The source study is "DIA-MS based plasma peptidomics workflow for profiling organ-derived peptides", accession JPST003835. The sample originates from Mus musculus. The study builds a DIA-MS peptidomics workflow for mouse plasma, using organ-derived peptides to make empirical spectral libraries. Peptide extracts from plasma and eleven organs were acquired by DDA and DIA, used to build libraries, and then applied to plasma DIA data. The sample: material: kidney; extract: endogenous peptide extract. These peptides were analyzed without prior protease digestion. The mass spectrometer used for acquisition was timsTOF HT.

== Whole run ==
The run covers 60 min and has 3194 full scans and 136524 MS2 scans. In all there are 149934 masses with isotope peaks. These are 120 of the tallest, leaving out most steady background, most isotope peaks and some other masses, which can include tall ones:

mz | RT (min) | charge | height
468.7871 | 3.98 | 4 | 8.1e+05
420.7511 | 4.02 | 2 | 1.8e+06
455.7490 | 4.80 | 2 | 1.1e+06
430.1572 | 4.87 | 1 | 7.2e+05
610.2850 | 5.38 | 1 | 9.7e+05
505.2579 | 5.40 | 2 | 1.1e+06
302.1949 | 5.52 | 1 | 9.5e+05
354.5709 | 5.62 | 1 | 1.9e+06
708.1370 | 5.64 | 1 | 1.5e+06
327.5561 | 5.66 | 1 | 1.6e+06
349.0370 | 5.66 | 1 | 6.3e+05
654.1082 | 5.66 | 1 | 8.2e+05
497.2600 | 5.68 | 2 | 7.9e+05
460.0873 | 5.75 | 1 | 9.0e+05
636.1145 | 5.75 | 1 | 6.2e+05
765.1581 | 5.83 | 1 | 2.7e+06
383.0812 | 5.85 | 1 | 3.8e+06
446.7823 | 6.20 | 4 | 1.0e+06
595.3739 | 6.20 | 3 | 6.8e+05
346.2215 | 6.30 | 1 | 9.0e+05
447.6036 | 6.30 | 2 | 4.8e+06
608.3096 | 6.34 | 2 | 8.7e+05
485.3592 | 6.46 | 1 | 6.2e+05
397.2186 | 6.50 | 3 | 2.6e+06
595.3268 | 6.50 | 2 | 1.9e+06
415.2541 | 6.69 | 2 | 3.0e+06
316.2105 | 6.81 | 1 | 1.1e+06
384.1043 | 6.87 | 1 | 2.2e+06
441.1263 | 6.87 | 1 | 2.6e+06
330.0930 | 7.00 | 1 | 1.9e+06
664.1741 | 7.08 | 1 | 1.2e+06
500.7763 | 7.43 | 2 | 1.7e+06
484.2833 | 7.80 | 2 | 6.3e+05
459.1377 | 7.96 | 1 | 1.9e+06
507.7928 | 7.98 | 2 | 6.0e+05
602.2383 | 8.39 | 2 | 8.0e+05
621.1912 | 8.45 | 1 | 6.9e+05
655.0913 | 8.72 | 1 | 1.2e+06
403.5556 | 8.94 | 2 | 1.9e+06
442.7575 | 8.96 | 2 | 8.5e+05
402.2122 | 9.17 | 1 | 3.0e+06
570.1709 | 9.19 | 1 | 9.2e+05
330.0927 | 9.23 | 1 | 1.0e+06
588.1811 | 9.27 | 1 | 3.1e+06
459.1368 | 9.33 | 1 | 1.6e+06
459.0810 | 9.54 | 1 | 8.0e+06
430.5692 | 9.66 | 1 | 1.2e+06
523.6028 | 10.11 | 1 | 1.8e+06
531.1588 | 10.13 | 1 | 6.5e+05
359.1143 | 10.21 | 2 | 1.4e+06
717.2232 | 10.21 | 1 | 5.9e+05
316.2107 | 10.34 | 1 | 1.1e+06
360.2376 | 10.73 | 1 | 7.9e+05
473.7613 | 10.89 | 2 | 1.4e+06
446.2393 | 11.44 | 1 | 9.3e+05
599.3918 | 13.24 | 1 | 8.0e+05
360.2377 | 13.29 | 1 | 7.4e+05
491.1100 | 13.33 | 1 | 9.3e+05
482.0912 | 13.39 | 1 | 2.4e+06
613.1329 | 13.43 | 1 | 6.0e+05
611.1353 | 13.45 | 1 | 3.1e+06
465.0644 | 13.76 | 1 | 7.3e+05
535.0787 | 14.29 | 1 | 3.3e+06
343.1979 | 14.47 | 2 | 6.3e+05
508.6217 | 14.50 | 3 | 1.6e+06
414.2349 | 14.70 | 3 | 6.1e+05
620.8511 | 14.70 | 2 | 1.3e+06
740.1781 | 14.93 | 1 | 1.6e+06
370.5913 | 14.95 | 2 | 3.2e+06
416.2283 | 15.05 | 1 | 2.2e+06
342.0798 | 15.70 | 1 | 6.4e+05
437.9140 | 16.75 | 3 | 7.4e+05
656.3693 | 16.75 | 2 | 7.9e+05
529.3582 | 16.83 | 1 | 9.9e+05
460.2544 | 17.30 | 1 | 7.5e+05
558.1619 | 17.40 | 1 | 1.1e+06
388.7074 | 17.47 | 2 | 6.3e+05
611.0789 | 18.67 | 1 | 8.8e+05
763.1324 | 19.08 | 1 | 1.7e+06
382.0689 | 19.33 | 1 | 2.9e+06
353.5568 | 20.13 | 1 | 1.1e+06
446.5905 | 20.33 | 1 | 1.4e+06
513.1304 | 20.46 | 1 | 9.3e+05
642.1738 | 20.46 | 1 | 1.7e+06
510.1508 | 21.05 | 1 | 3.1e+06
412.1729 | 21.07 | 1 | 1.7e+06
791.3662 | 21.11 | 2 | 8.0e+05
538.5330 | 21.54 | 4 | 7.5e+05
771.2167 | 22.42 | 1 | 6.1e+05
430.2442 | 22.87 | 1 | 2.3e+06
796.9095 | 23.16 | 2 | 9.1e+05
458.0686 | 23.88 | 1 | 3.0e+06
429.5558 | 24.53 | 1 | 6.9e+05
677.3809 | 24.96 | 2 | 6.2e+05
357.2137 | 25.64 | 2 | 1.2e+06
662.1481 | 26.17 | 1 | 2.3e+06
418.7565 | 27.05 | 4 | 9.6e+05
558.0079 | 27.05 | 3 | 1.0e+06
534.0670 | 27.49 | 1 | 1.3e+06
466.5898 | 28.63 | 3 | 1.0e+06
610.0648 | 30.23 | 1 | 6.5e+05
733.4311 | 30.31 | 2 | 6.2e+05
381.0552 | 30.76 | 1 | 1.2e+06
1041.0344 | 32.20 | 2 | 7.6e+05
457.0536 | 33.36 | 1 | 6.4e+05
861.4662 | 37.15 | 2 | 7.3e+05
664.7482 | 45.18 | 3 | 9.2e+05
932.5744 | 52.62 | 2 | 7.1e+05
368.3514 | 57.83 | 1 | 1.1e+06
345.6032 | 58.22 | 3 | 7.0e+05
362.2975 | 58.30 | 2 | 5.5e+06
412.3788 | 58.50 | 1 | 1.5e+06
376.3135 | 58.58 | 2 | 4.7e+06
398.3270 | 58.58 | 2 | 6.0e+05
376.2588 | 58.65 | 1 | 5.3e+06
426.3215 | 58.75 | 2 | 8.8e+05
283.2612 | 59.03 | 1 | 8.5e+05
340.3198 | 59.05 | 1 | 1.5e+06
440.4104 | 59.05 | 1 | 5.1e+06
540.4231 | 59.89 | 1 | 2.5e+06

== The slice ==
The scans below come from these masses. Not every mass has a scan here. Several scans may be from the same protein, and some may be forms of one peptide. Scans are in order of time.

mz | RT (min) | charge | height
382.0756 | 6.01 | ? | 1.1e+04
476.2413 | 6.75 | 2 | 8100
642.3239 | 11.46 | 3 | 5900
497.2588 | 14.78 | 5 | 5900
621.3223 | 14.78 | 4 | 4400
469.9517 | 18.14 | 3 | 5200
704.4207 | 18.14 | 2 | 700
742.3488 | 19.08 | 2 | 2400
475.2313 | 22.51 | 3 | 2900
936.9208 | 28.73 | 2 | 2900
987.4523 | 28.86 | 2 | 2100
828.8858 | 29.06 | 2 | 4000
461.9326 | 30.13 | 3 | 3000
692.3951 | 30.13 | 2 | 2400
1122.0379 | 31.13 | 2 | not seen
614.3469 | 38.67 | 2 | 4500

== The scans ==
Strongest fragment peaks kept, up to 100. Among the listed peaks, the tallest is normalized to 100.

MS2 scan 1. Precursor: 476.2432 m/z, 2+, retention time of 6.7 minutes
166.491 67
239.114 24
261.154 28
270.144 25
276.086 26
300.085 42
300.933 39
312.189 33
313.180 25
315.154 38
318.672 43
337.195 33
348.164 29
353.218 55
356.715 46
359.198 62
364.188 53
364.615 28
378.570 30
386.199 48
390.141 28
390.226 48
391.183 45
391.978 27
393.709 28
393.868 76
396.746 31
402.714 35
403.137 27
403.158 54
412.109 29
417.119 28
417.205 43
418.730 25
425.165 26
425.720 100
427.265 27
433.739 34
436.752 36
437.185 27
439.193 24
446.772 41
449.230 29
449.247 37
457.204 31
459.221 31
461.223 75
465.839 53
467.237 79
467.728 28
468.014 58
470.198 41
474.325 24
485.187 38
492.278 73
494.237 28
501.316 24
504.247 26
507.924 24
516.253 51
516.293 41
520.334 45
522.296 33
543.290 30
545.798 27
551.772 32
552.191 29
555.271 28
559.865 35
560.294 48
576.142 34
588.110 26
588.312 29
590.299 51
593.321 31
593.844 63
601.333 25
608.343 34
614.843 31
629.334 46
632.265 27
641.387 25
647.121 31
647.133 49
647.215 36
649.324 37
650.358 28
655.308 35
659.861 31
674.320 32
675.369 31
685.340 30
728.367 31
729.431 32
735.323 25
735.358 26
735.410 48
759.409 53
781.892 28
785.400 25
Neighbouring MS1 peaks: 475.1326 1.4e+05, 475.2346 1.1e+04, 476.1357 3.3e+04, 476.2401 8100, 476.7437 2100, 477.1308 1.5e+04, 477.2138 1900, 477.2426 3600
Best hit: DTDKKPFT [high]
Protein: Alkaline phosphatase, tissue-nonspecific isozyme (Alpl, P09242)
Peak labels:
359.198,y6-H2O 2+
364.188,y3
418.730,y7 2+
467.237,precursor-H2O 2+
467.728,precursor-NH3 2+
492.278,y4
685.340,b6
735.410,y6

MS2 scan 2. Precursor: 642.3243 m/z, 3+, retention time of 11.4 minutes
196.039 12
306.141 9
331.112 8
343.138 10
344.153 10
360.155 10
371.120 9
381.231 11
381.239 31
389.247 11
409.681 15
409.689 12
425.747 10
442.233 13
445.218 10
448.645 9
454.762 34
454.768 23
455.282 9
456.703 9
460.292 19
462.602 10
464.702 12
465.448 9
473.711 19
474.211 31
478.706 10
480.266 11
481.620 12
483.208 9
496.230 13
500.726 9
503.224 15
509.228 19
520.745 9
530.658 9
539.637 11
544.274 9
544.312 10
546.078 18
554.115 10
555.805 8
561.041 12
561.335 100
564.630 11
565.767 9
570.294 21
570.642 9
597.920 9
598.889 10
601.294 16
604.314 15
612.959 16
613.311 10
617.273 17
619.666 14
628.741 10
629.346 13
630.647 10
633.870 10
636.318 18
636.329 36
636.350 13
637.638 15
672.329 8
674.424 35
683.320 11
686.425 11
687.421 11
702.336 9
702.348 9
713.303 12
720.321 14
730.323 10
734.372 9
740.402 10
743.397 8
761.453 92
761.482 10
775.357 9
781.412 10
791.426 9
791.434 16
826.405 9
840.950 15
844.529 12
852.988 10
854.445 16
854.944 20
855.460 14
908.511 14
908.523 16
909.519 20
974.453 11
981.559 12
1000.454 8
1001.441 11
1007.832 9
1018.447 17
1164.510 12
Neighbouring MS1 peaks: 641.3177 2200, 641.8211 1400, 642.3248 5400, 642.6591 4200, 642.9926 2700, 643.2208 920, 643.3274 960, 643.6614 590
Best hit: SEETKQNEAFSLTAKGKG [high]
Protein: Complement C3 (C3, P01027)
Peak labels:
381.231,y8 2+
389.247,y4
454.762,y9 2+
460.292,y5
464.702,b8-H2O 2+
473.711,b8 2+
509.228,b9 2+
544.312,y6-NH3
561.335,y6
613.311,y17 3+
617.273,b11-H2O 2+
636.318,precursor-H2O 3+
674.424,y7
761.453,y8
781.412,y15-H2O 2+
854.944,y16 2+
908.523,y9
1164.510,b10

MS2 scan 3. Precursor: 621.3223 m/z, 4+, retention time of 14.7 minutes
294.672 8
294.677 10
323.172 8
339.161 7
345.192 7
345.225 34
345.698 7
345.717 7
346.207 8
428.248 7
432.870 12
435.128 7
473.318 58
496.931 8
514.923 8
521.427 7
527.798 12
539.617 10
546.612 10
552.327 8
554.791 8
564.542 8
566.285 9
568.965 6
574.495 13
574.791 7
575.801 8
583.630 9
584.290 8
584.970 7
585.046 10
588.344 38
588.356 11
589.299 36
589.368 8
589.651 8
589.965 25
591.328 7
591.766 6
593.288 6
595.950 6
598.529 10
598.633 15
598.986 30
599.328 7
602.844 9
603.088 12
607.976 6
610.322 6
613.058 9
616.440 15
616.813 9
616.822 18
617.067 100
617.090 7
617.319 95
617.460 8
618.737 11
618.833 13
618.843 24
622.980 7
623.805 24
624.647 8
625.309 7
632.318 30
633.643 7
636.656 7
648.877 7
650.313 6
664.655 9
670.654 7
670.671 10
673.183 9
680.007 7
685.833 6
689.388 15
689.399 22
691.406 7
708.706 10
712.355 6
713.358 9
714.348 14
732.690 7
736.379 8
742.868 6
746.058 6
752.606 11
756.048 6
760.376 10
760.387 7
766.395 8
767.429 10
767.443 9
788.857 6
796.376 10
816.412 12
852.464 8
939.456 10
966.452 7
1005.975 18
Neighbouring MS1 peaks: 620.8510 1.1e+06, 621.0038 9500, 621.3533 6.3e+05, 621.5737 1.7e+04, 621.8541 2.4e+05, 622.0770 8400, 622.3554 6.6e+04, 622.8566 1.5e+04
Best hit: SVQLMERRMDKAGQYTDKGLR [very high]
Protein: Complement C3 (C3, P01027)
Peak labels:
294.677,y5 2+
345.225,y3
428.248,b4
473.318,y4
554.791,y10 2+
566.285,b9 2+
588.344,y5
598.633,b15 3+
598.986,y15 3+
610.322,y11-NH3 2+
616.822,precursor-H2O 4+
617.067,precursor-NH3 4+
617.319,precursor-NH3 4+ M+1
618.843,y11 2+
623.805,b10 2+
632.318,b16 3+
670.654,b17 3+
689.399,y6
713.358,b18 3+
742.868,b13-H2O 2+
852.464,y7
939.456,b16-NH3 2+

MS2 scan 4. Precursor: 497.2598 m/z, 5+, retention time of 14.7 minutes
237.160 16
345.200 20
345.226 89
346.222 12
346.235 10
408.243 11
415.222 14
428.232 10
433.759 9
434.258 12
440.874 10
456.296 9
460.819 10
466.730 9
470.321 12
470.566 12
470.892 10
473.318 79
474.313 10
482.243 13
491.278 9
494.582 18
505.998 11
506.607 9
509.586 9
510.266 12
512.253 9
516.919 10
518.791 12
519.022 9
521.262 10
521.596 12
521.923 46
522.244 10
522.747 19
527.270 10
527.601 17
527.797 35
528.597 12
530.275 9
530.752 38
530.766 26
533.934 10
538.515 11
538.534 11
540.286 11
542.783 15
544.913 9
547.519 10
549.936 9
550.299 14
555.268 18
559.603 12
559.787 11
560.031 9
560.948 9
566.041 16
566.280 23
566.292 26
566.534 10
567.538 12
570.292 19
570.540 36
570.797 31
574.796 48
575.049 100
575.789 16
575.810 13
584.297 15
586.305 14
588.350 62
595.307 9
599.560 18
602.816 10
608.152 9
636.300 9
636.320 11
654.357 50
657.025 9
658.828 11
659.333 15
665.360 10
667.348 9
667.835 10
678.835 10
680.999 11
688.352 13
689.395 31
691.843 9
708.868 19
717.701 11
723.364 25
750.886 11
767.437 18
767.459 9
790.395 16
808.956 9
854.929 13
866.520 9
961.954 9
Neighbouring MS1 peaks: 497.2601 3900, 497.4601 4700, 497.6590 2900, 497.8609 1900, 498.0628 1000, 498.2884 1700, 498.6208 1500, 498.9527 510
Same neutral mass as scan 3, in a different charge state and at about the same time. Shared peaks include scan 3's b9 2+, y3, y4, y5 and y6.
Best hit: SVQLMERRMDKAGQYTDKGLR [high]
Protein: Complement C3 (C3, P01027)
Peak labels:
237.160,y4 2+
345.200,y6 2+
345.226,y3
456.296,y4-NH3
473.318,y4
482.243,y8-NH3 2+
510.266,y9-H2O 2+
530.275,int LMER
566.292,b9 2+
588.350,y5
667.348,y12-H2O 2+
667.835,y12-NH3 2+
678.835,b11-H2O 2+
689.395,y6
723.364,b12 2+

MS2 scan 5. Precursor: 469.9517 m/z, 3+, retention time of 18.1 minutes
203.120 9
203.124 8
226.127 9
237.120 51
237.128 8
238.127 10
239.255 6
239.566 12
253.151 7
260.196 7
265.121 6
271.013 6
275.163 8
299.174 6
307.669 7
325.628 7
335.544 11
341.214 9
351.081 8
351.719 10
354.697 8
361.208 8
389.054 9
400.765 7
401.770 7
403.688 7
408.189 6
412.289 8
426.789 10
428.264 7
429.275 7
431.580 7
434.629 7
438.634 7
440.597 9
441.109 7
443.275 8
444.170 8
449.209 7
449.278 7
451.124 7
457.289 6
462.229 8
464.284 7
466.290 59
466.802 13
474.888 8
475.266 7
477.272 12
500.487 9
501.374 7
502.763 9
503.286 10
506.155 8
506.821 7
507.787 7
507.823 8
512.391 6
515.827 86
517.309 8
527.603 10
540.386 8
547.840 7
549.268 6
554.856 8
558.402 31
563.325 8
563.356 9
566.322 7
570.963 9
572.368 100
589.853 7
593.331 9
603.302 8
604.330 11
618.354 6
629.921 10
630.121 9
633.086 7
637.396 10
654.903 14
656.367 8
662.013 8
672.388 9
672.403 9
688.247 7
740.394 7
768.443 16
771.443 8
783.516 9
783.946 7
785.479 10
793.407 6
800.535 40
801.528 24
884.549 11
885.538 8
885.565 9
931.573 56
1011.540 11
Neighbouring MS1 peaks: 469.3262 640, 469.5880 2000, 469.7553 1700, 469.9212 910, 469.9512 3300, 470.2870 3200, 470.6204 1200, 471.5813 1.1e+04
Best hit: TYLVMNKGKLLK [very high]
Protein: Complement C3 (C3, P01027)
Peak labels:
237.120,a2
260.196,y2
265.121,b2
400.765,y7 2+
412.289,int GKLL
428.264,int NKGK
449.278,a4
464.284,precursor-NH3 3+
466.290,y8 2+
477.272,b4
501.374,y4
515.827,y9 2+
558.402,y5
566.322,b10-NH3 2+
572.368,y10 2+
783.516,y7-NH3
800.535,y7
931.573,y8

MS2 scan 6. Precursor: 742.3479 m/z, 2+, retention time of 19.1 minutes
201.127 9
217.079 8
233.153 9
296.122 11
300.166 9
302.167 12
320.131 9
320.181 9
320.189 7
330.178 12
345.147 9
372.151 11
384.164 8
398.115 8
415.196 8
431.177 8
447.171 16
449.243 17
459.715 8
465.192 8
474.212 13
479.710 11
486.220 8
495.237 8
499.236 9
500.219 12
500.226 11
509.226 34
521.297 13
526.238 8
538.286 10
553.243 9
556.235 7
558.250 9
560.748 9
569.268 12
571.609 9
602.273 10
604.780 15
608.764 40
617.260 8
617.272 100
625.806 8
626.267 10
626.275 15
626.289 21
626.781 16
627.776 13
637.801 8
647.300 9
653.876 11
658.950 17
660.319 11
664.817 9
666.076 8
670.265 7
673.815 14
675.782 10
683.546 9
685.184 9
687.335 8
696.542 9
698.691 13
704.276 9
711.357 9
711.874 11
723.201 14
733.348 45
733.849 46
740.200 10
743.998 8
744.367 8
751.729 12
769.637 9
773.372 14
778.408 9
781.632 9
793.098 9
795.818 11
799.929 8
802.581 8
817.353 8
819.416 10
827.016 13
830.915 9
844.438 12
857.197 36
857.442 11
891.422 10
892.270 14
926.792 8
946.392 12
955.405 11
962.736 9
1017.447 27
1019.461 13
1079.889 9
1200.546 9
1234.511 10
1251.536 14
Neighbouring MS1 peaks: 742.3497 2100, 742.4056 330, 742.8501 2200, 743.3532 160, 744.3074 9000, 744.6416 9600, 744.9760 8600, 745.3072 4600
Relative to scan 2, the neutral mass is about 441.27 Da lighter. Shared peaks include that scan's b9 2+. Moved by the same mass: that scan's y7 to 233.153 (y2 here), y8 to 320.181 (y3 here).
Best hit: SEETKQNEAFSLT [very high]
Protein: Complement C3 (C3, P01027)
Peak labels:
217.079,b2
233.153,y2
302.167,y3-H2O
320.181,y3
372.151,int QNE
447.171,b4
449.243,y4-H2O
465.192,b8-NH3 2+
500.226,b9-H2O 2+
509.226,b9 2+
538.286,y5
617.272,b11-H2O 2+
626.275,b11 2+
626.781,b11 2+ M+1
673.815,b12-H2O 2+
733.348,precursor-H2O 2+
733.849,precursor-H2O 2+ M+1
891.422,y8-H2O
1017.447,b9
1234.511,b11-NH3
1251.536,b11

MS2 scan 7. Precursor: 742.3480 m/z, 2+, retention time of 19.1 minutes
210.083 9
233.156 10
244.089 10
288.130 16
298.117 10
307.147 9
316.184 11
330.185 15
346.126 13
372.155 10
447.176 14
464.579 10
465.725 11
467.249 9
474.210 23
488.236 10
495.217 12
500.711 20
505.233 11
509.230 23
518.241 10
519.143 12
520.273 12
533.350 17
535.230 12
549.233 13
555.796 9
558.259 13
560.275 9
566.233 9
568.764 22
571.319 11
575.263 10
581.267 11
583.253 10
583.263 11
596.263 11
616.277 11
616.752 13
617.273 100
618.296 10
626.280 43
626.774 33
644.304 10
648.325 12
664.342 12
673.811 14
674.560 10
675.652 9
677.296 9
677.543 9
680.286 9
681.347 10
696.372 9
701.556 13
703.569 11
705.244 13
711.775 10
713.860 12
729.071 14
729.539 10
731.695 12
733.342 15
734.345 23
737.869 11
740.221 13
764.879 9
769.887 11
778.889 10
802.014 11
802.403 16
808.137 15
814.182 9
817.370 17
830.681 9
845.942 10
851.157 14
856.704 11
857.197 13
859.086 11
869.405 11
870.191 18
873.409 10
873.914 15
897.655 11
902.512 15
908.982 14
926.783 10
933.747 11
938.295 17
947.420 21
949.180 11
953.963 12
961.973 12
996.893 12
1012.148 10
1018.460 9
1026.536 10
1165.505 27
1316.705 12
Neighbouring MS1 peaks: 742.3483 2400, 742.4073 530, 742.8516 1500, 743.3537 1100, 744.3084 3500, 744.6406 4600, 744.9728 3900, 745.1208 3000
Same precursor as scan 6 and at about the same time. Shared peaks include that scan's b4, b9 2+ and b11 2+.
Best hit: SEETKQNEAFSLT [very high]
Protein: Complement C3 (C3, P01027)
Peak labels:
346.126,b3
372.155,int QNE
447.176,b4
467.249,y4
488.236,int EETK
500.711,b9-NH3 2+
509.230,b9 2+
520.273,y5-H2O
575.263,b5
617.273,b11-H2O 2+
626.280,b11 2+
673.811,b12-H2O 2+
733.342,precursor-H2O 2+
817.370,b7

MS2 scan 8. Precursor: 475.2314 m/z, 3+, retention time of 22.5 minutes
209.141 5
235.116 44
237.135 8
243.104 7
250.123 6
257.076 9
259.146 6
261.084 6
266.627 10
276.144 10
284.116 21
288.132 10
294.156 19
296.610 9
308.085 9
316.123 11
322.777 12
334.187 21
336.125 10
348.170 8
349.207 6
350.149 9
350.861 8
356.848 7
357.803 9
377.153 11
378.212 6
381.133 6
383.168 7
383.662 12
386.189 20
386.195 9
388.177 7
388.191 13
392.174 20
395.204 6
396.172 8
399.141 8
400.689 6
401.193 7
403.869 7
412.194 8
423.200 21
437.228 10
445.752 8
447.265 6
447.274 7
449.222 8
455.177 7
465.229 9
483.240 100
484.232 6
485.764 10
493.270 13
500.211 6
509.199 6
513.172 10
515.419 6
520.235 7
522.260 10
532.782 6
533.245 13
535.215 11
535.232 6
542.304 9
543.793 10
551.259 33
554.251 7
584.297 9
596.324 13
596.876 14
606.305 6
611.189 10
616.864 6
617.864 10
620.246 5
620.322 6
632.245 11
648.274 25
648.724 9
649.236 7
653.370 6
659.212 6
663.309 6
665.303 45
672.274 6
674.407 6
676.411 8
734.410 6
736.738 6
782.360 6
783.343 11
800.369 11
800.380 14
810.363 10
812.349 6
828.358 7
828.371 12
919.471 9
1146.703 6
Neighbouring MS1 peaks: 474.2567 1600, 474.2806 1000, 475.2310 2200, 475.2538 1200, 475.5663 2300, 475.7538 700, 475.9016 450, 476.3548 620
Best hit: GVHEQNYIPHVM [very high]
Protein: Alkaline phosphatase, tissue-nonspecific isozyme (Alpl, P09242)
Peak labels:
276.144,b3-H2O
294.156,b3
334.187,int PHV
386.189,y3
395.204,a4
423.200,b4
447.274,int IPHV
465.229,y4-H2O
483.240,y4
533.245,b5-H2O
535.215,int EQNY
551.259,b5
596.324,y5
648.274,b6-NH3
665.303,b6
810.363,b7-H2O

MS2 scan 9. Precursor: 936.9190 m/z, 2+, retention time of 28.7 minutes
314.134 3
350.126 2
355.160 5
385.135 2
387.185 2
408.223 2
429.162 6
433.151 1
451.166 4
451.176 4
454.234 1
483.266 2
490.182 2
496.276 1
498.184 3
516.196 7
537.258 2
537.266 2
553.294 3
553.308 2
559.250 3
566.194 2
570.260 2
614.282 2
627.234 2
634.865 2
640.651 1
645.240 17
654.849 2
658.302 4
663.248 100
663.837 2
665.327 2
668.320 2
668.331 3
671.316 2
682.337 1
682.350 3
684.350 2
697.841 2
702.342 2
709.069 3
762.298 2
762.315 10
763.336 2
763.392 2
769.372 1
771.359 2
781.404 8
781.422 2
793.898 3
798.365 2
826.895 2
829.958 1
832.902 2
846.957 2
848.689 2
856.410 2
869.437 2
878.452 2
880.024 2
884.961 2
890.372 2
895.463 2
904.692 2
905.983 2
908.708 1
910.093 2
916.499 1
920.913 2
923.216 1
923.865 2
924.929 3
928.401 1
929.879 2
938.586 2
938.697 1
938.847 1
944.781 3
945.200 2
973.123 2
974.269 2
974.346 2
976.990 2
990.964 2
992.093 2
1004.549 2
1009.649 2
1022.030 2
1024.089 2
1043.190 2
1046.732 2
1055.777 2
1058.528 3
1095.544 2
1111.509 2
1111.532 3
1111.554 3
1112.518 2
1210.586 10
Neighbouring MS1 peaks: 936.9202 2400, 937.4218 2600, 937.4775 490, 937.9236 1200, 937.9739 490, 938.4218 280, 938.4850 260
Best hit: VDVPAADLSDQVPDTDSE [very high]
Protein: Complement C3 (C3, P01027)
Peak labels:
314.134,int PDT
350.126,y3
355.160,int PAAD
387.185,int ADLS
429.162,int PDTD
433.151,y4-H2O
451.166,y4
516.196,int PDTDS
553.294,b6
566.194,y5
645.240,y6-H2O
663.248,y6
668.320,b7
762.315,y7
763.392,b8-H2O
781.404,b8
890.372,y8
928.401,precursor-NH3 2+
1111.532,b11
1210.586,b12

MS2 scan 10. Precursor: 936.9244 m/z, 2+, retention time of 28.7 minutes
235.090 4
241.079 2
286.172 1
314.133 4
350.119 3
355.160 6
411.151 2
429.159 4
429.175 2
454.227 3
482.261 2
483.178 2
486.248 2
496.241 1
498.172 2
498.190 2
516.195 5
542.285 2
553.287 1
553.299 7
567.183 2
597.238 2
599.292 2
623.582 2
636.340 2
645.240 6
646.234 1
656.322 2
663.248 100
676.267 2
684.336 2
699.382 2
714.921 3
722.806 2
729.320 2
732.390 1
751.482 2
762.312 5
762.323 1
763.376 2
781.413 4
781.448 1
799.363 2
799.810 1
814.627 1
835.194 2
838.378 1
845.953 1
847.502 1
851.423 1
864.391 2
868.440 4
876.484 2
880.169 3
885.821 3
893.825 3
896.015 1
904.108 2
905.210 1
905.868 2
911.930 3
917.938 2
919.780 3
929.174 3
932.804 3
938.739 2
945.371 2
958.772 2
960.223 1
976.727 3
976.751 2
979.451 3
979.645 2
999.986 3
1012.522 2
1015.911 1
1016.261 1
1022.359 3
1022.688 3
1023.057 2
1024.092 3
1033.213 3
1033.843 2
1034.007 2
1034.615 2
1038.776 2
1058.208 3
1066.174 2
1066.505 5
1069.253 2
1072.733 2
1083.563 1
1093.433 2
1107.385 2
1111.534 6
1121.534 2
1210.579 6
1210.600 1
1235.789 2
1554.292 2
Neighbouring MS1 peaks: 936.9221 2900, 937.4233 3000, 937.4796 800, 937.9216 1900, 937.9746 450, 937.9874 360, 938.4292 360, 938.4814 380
The same precursor as scan 9 and at about the same time. Shared peaks include scan 9's b6, b8, b11, b12, y3, y6 and y7.
Best hit: VDVPAADLSDQVPDTDSE [high]
Protein: Complement C3 (C3, P01027)
Peak labels:
235.090,y2
286.172,a3
314.133,int PDT
350.119,y3
355.160,int PAAD
429.159,int PDTD
482.261,b5
516.195,int PDTDS
553.299,b6
645.240,y6-H2O
663.248,y6
762.312,y7
781.413,b8
868.440,b9
1111.534,b11
1210.600,b12

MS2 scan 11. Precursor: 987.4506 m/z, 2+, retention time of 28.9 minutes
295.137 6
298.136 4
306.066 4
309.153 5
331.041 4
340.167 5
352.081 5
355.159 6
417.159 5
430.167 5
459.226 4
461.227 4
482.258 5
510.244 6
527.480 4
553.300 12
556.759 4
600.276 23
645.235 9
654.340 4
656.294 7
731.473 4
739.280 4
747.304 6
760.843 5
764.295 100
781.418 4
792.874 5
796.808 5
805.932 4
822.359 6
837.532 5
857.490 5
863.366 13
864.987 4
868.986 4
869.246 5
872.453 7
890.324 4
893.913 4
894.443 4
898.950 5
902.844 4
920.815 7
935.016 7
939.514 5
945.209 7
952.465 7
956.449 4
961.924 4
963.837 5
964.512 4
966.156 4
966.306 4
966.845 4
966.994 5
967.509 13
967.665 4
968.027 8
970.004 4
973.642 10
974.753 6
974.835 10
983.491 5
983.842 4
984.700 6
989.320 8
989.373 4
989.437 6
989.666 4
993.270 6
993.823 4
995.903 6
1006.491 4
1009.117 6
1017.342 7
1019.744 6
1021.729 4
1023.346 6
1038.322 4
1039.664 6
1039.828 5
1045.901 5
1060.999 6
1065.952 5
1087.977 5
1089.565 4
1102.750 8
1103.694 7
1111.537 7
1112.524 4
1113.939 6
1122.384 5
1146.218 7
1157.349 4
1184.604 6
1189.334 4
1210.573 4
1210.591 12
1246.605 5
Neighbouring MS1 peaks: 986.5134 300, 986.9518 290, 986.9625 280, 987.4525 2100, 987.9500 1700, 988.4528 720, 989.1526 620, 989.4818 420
Relative to scan 10, the neutral mass is about 101.05 Da heavier. The peaks in common include that scan's b5, b6, b8, b11 and b12. Shifted by that mass: scan 10's y6 to 764.295 (y7 here), y7 to 863.366 (y8 here).
Best hit: VDVPAADLSDQVPDTDSET [high]
Protein: Complement C3 (C3, P01027)
Peak labels:
355.159,int PAAD
482.258,b5
553.300,b6
645.235,int PDTDSE
764.295,y7
781.418,b8
863.366,y8
1111.537,b11
1210.591,b12

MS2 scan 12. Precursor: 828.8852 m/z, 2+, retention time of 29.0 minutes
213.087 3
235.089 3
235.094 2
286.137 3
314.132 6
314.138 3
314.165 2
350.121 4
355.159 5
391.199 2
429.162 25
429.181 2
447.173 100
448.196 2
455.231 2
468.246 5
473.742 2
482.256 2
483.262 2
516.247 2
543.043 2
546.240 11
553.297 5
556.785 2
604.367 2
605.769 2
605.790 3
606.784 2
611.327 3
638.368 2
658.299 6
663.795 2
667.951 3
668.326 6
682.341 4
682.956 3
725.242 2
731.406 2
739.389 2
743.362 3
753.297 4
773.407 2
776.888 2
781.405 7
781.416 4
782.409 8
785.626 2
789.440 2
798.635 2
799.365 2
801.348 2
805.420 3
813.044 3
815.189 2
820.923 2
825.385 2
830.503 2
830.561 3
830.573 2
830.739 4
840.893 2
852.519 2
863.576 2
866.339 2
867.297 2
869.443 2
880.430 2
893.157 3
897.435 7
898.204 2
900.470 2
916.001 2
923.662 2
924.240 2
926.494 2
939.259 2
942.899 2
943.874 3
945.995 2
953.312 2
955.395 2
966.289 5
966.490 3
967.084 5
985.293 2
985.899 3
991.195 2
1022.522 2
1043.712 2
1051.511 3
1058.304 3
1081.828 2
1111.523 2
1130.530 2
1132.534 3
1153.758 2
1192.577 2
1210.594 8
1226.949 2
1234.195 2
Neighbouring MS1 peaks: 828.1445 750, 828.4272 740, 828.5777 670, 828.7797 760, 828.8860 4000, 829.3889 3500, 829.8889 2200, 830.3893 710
Compared with scan 9, this peptide measures about 216.07 Da lighter. Shared peaks include scan 9's b6, b7, b8, b11 and b12. Moved by the same mass: that scan's y4 to 235.094 (y2 here), y5 to 350.121 (y3 here), y6 to 447.173 (y4 here), y7 to 546.240 (y5 here).
Best hit: VDVPAADLSDQVPDTD [very high]
Protein: Complement C3 (C3, P01027)
Peak labels:
213.087,int PD
235.094,y2
314.132,int PDT
314.165,b3
350.121,y3
355.159,int PAAD
429.162,y4-H2O
447.173,y4
468.246,int PAADL
482.256,b5
546.240,y5
553.297,b6
668.326,b7
781.405,b8
1111.523,b11
1192.577,b12-H2O
1210.594,b12

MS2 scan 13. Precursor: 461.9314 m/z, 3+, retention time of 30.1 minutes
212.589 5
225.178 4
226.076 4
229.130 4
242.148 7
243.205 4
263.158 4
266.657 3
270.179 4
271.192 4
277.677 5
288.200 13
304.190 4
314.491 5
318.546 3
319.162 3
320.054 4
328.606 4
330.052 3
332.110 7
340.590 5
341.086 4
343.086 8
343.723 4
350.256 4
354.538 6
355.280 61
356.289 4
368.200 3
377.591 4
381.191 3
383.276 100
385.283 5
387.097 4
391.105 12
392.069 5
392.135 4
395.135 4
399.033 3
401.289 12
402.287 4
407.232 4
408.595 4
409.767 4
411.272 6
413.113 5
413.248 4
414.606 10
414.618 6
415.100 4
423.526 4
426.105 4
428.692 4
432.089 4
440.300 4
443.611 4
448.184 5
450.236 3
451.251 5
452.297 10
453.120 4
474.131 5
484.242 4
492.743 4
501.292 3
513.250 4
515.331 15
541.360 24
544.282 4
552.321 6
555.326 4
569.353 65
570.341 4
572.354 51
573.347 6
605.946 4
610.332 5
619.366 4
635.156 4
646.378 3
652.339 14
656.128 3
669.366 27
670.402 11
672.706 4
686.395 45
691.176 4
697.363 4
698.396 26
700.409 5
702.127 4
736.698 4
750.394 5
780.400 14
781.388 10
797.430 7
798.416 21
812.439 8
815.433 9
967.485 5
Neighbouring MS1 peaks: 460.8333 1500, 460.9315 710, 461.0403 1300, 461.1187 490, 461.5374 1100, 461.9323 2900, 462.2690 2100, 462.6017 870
Best hit: RLLWENGNLLR [very high]
Protein: Complement C3 (C3, P01027)
Peak labels:
288.200,y2
355.280,a3
383.276,b3
401.289,y3
492.743,y8-NH3 2+
515.331,y4
541.360,a4
552.321,b4-NH3
555.326,y5-NH3
569.353,b4
572.354,y5
669.366,y6-NH3
670.402,a5
686.395,y6
698.396,b5
797.430,y7-H2O
798.416,y7-NH3
812.439,b6
815.433,y7

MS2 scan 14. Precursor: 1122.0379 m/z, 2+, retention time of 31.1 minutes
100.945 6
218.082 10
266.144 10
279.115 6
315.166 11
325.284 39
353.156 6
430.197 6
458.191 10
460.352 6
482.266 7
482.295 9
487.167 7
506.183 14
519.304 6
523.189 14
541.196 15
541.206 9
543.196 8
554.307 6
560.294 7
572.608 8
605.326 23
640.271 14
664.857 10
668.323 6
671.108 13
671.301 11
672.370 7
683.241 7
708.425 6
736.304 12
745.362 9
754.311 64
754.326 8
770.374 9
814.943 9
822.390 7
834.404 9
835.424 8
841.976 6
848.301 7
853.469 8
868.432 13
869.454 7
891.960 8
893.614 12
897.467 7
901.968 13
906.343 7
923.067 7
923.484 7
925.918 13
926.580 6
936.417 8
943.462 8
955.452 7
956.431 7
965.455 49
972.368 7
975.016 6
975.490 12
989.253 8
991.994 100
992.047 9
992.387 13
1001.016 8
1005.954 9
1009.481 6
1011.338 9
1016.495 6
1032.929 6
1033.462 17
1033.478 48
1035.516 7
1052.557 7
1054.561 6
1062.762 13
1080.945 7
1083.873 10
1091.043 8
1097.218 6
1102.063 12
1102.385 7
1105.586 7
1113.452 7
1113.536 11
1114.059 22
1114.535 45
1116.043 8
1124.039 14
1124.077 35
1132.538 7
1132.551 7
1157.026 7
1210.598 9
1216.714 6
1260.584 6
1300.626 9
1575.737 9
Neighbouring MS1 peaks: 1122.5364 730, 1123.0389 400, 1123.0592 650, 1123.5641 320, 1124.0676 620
Against scan 11, the neutral mass is about 269.17 Da heavier. The peaks in common include that scan's b5 and b12. Moved by the same mass: scan 11's y7 to 1033.478 (y9 here), y8 to 1132.551 (y10 here).
Best hit: VDVPAADLSDQVPDTDSETRI [high]
Protein: Complement C3 (C3, P01027)
Peak labels:
482.266,b5
605.326,y5
668.323,b7
868.432,b9
936.417,y8
965.455,y18 2+
1033.478,y9
1113.536,precursor-NH3 2+
1114.535,y10-H2O
1132.551,y10
1210.598,b12
1260.584,y11
1575.737,y14

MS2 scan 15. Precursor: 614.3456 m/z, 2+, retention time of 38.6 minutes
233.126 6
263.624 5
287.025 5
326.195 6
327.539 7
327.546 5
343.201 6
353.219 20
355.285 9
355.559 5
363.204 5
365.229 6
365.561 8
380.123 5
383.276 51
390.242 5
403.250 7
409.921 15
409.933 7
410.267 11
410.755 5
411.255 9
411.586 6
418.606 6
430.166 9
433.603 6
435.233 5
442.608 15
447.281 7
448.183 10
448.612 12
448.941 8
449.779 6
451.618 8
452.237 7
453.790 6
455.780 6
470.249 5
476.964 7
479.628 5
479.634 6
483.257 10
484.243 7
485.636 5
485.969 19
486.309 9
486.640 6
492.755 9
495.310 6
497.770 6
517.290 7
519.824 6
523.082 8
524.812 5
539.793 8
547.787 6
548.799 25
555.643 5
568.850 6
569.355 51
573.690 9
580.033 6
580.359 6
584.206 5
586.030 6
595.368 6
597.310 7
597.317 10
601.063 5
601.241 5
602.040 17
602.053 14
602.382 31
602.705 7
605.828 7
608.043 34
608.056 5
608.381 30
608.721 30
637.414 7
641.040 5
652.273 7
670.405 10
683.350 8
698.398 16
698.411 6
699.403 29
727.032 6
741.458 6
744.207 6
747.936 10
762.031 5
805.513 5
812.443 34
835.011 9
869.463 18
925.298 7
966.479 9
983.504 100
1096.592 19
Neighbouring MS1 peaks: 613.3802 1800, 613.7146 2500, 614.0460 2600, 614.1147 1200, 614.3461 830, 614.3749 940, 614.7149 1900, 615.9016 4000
Compared with scan 13, the neutral mass is about 156.10 Da lighter. The peaks in common include scan 13's b3, b4, b5 and b6.
Best hit: RLLWENGNLL [very high]
Protein: Complement C3 (C3, P01027)
Peak labels:
355.285,a3
383.276,b3
435.233,b7 2+
539.793,b9-H2O 2+
548.799,b9 2+
569.355,b4
605.828,precursor-NH3 2+
670.405,a5
698.398,b5
812.443,b6
869.463,b7
966.479,b8-NH3
983.504,b8
1096.592,b9

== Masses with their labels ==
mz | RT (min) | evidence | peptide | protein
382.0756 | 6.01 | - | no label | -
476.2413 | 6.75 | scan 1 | DTDKKPFT | Alpl
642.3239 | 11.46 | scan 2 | SEETKQNEAFSLTAKGKG | C3
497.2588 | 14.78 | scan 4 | SVQLMERRMDKAGQYTDKGLR | C3
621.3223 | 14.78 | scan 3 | SVQLMERRMDKAGQYTDKGLR | C3
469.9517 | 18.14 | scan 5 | TYLVMNKGKLLK | C3
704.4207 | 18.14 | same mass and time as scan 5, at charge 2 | TYLVMNKGKLLK | C3
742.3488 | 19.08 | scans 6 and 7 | SEETKQNEAFSLT | C3
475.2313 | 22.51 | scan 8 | GVHEQNYIPHVM | Alpl
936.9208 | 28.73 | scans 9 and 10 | VDVPAADLSDQVPDTDSE | C3
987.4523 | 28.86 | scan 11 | VDVPAADLSDQVPDTDSET | C3
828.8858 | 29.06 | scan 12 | VDVPAADLSDQVPDTD | C3
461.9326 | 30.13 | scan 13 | RLLWENGNLLR | C3
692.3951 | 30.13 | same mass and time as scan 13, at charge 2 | RLLWENGNLLR | C3
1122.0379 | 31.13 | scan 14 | VDVPAADLSDQVPDTDSETRI | C3
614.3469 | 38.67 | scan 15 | RLLWENGNLL | C3

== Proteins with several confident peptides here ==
- Scans 1 and 8: 2 peptides of Alkaline phosphatase, tissue-nonspecific isozyme (Alpl, P09242). These scans cover residues 404-411 and 473-484 of its 524 residues.
- Scans 2, 3, 4, 5, 6, 7, 9, 10, 11, 12, 13, 14 and 15: 10 peptides of Complement C3 (C3, P01027). These scans cover residues 491-502, 671-691, 960-980 and 1310-1338 of its 1663 residues.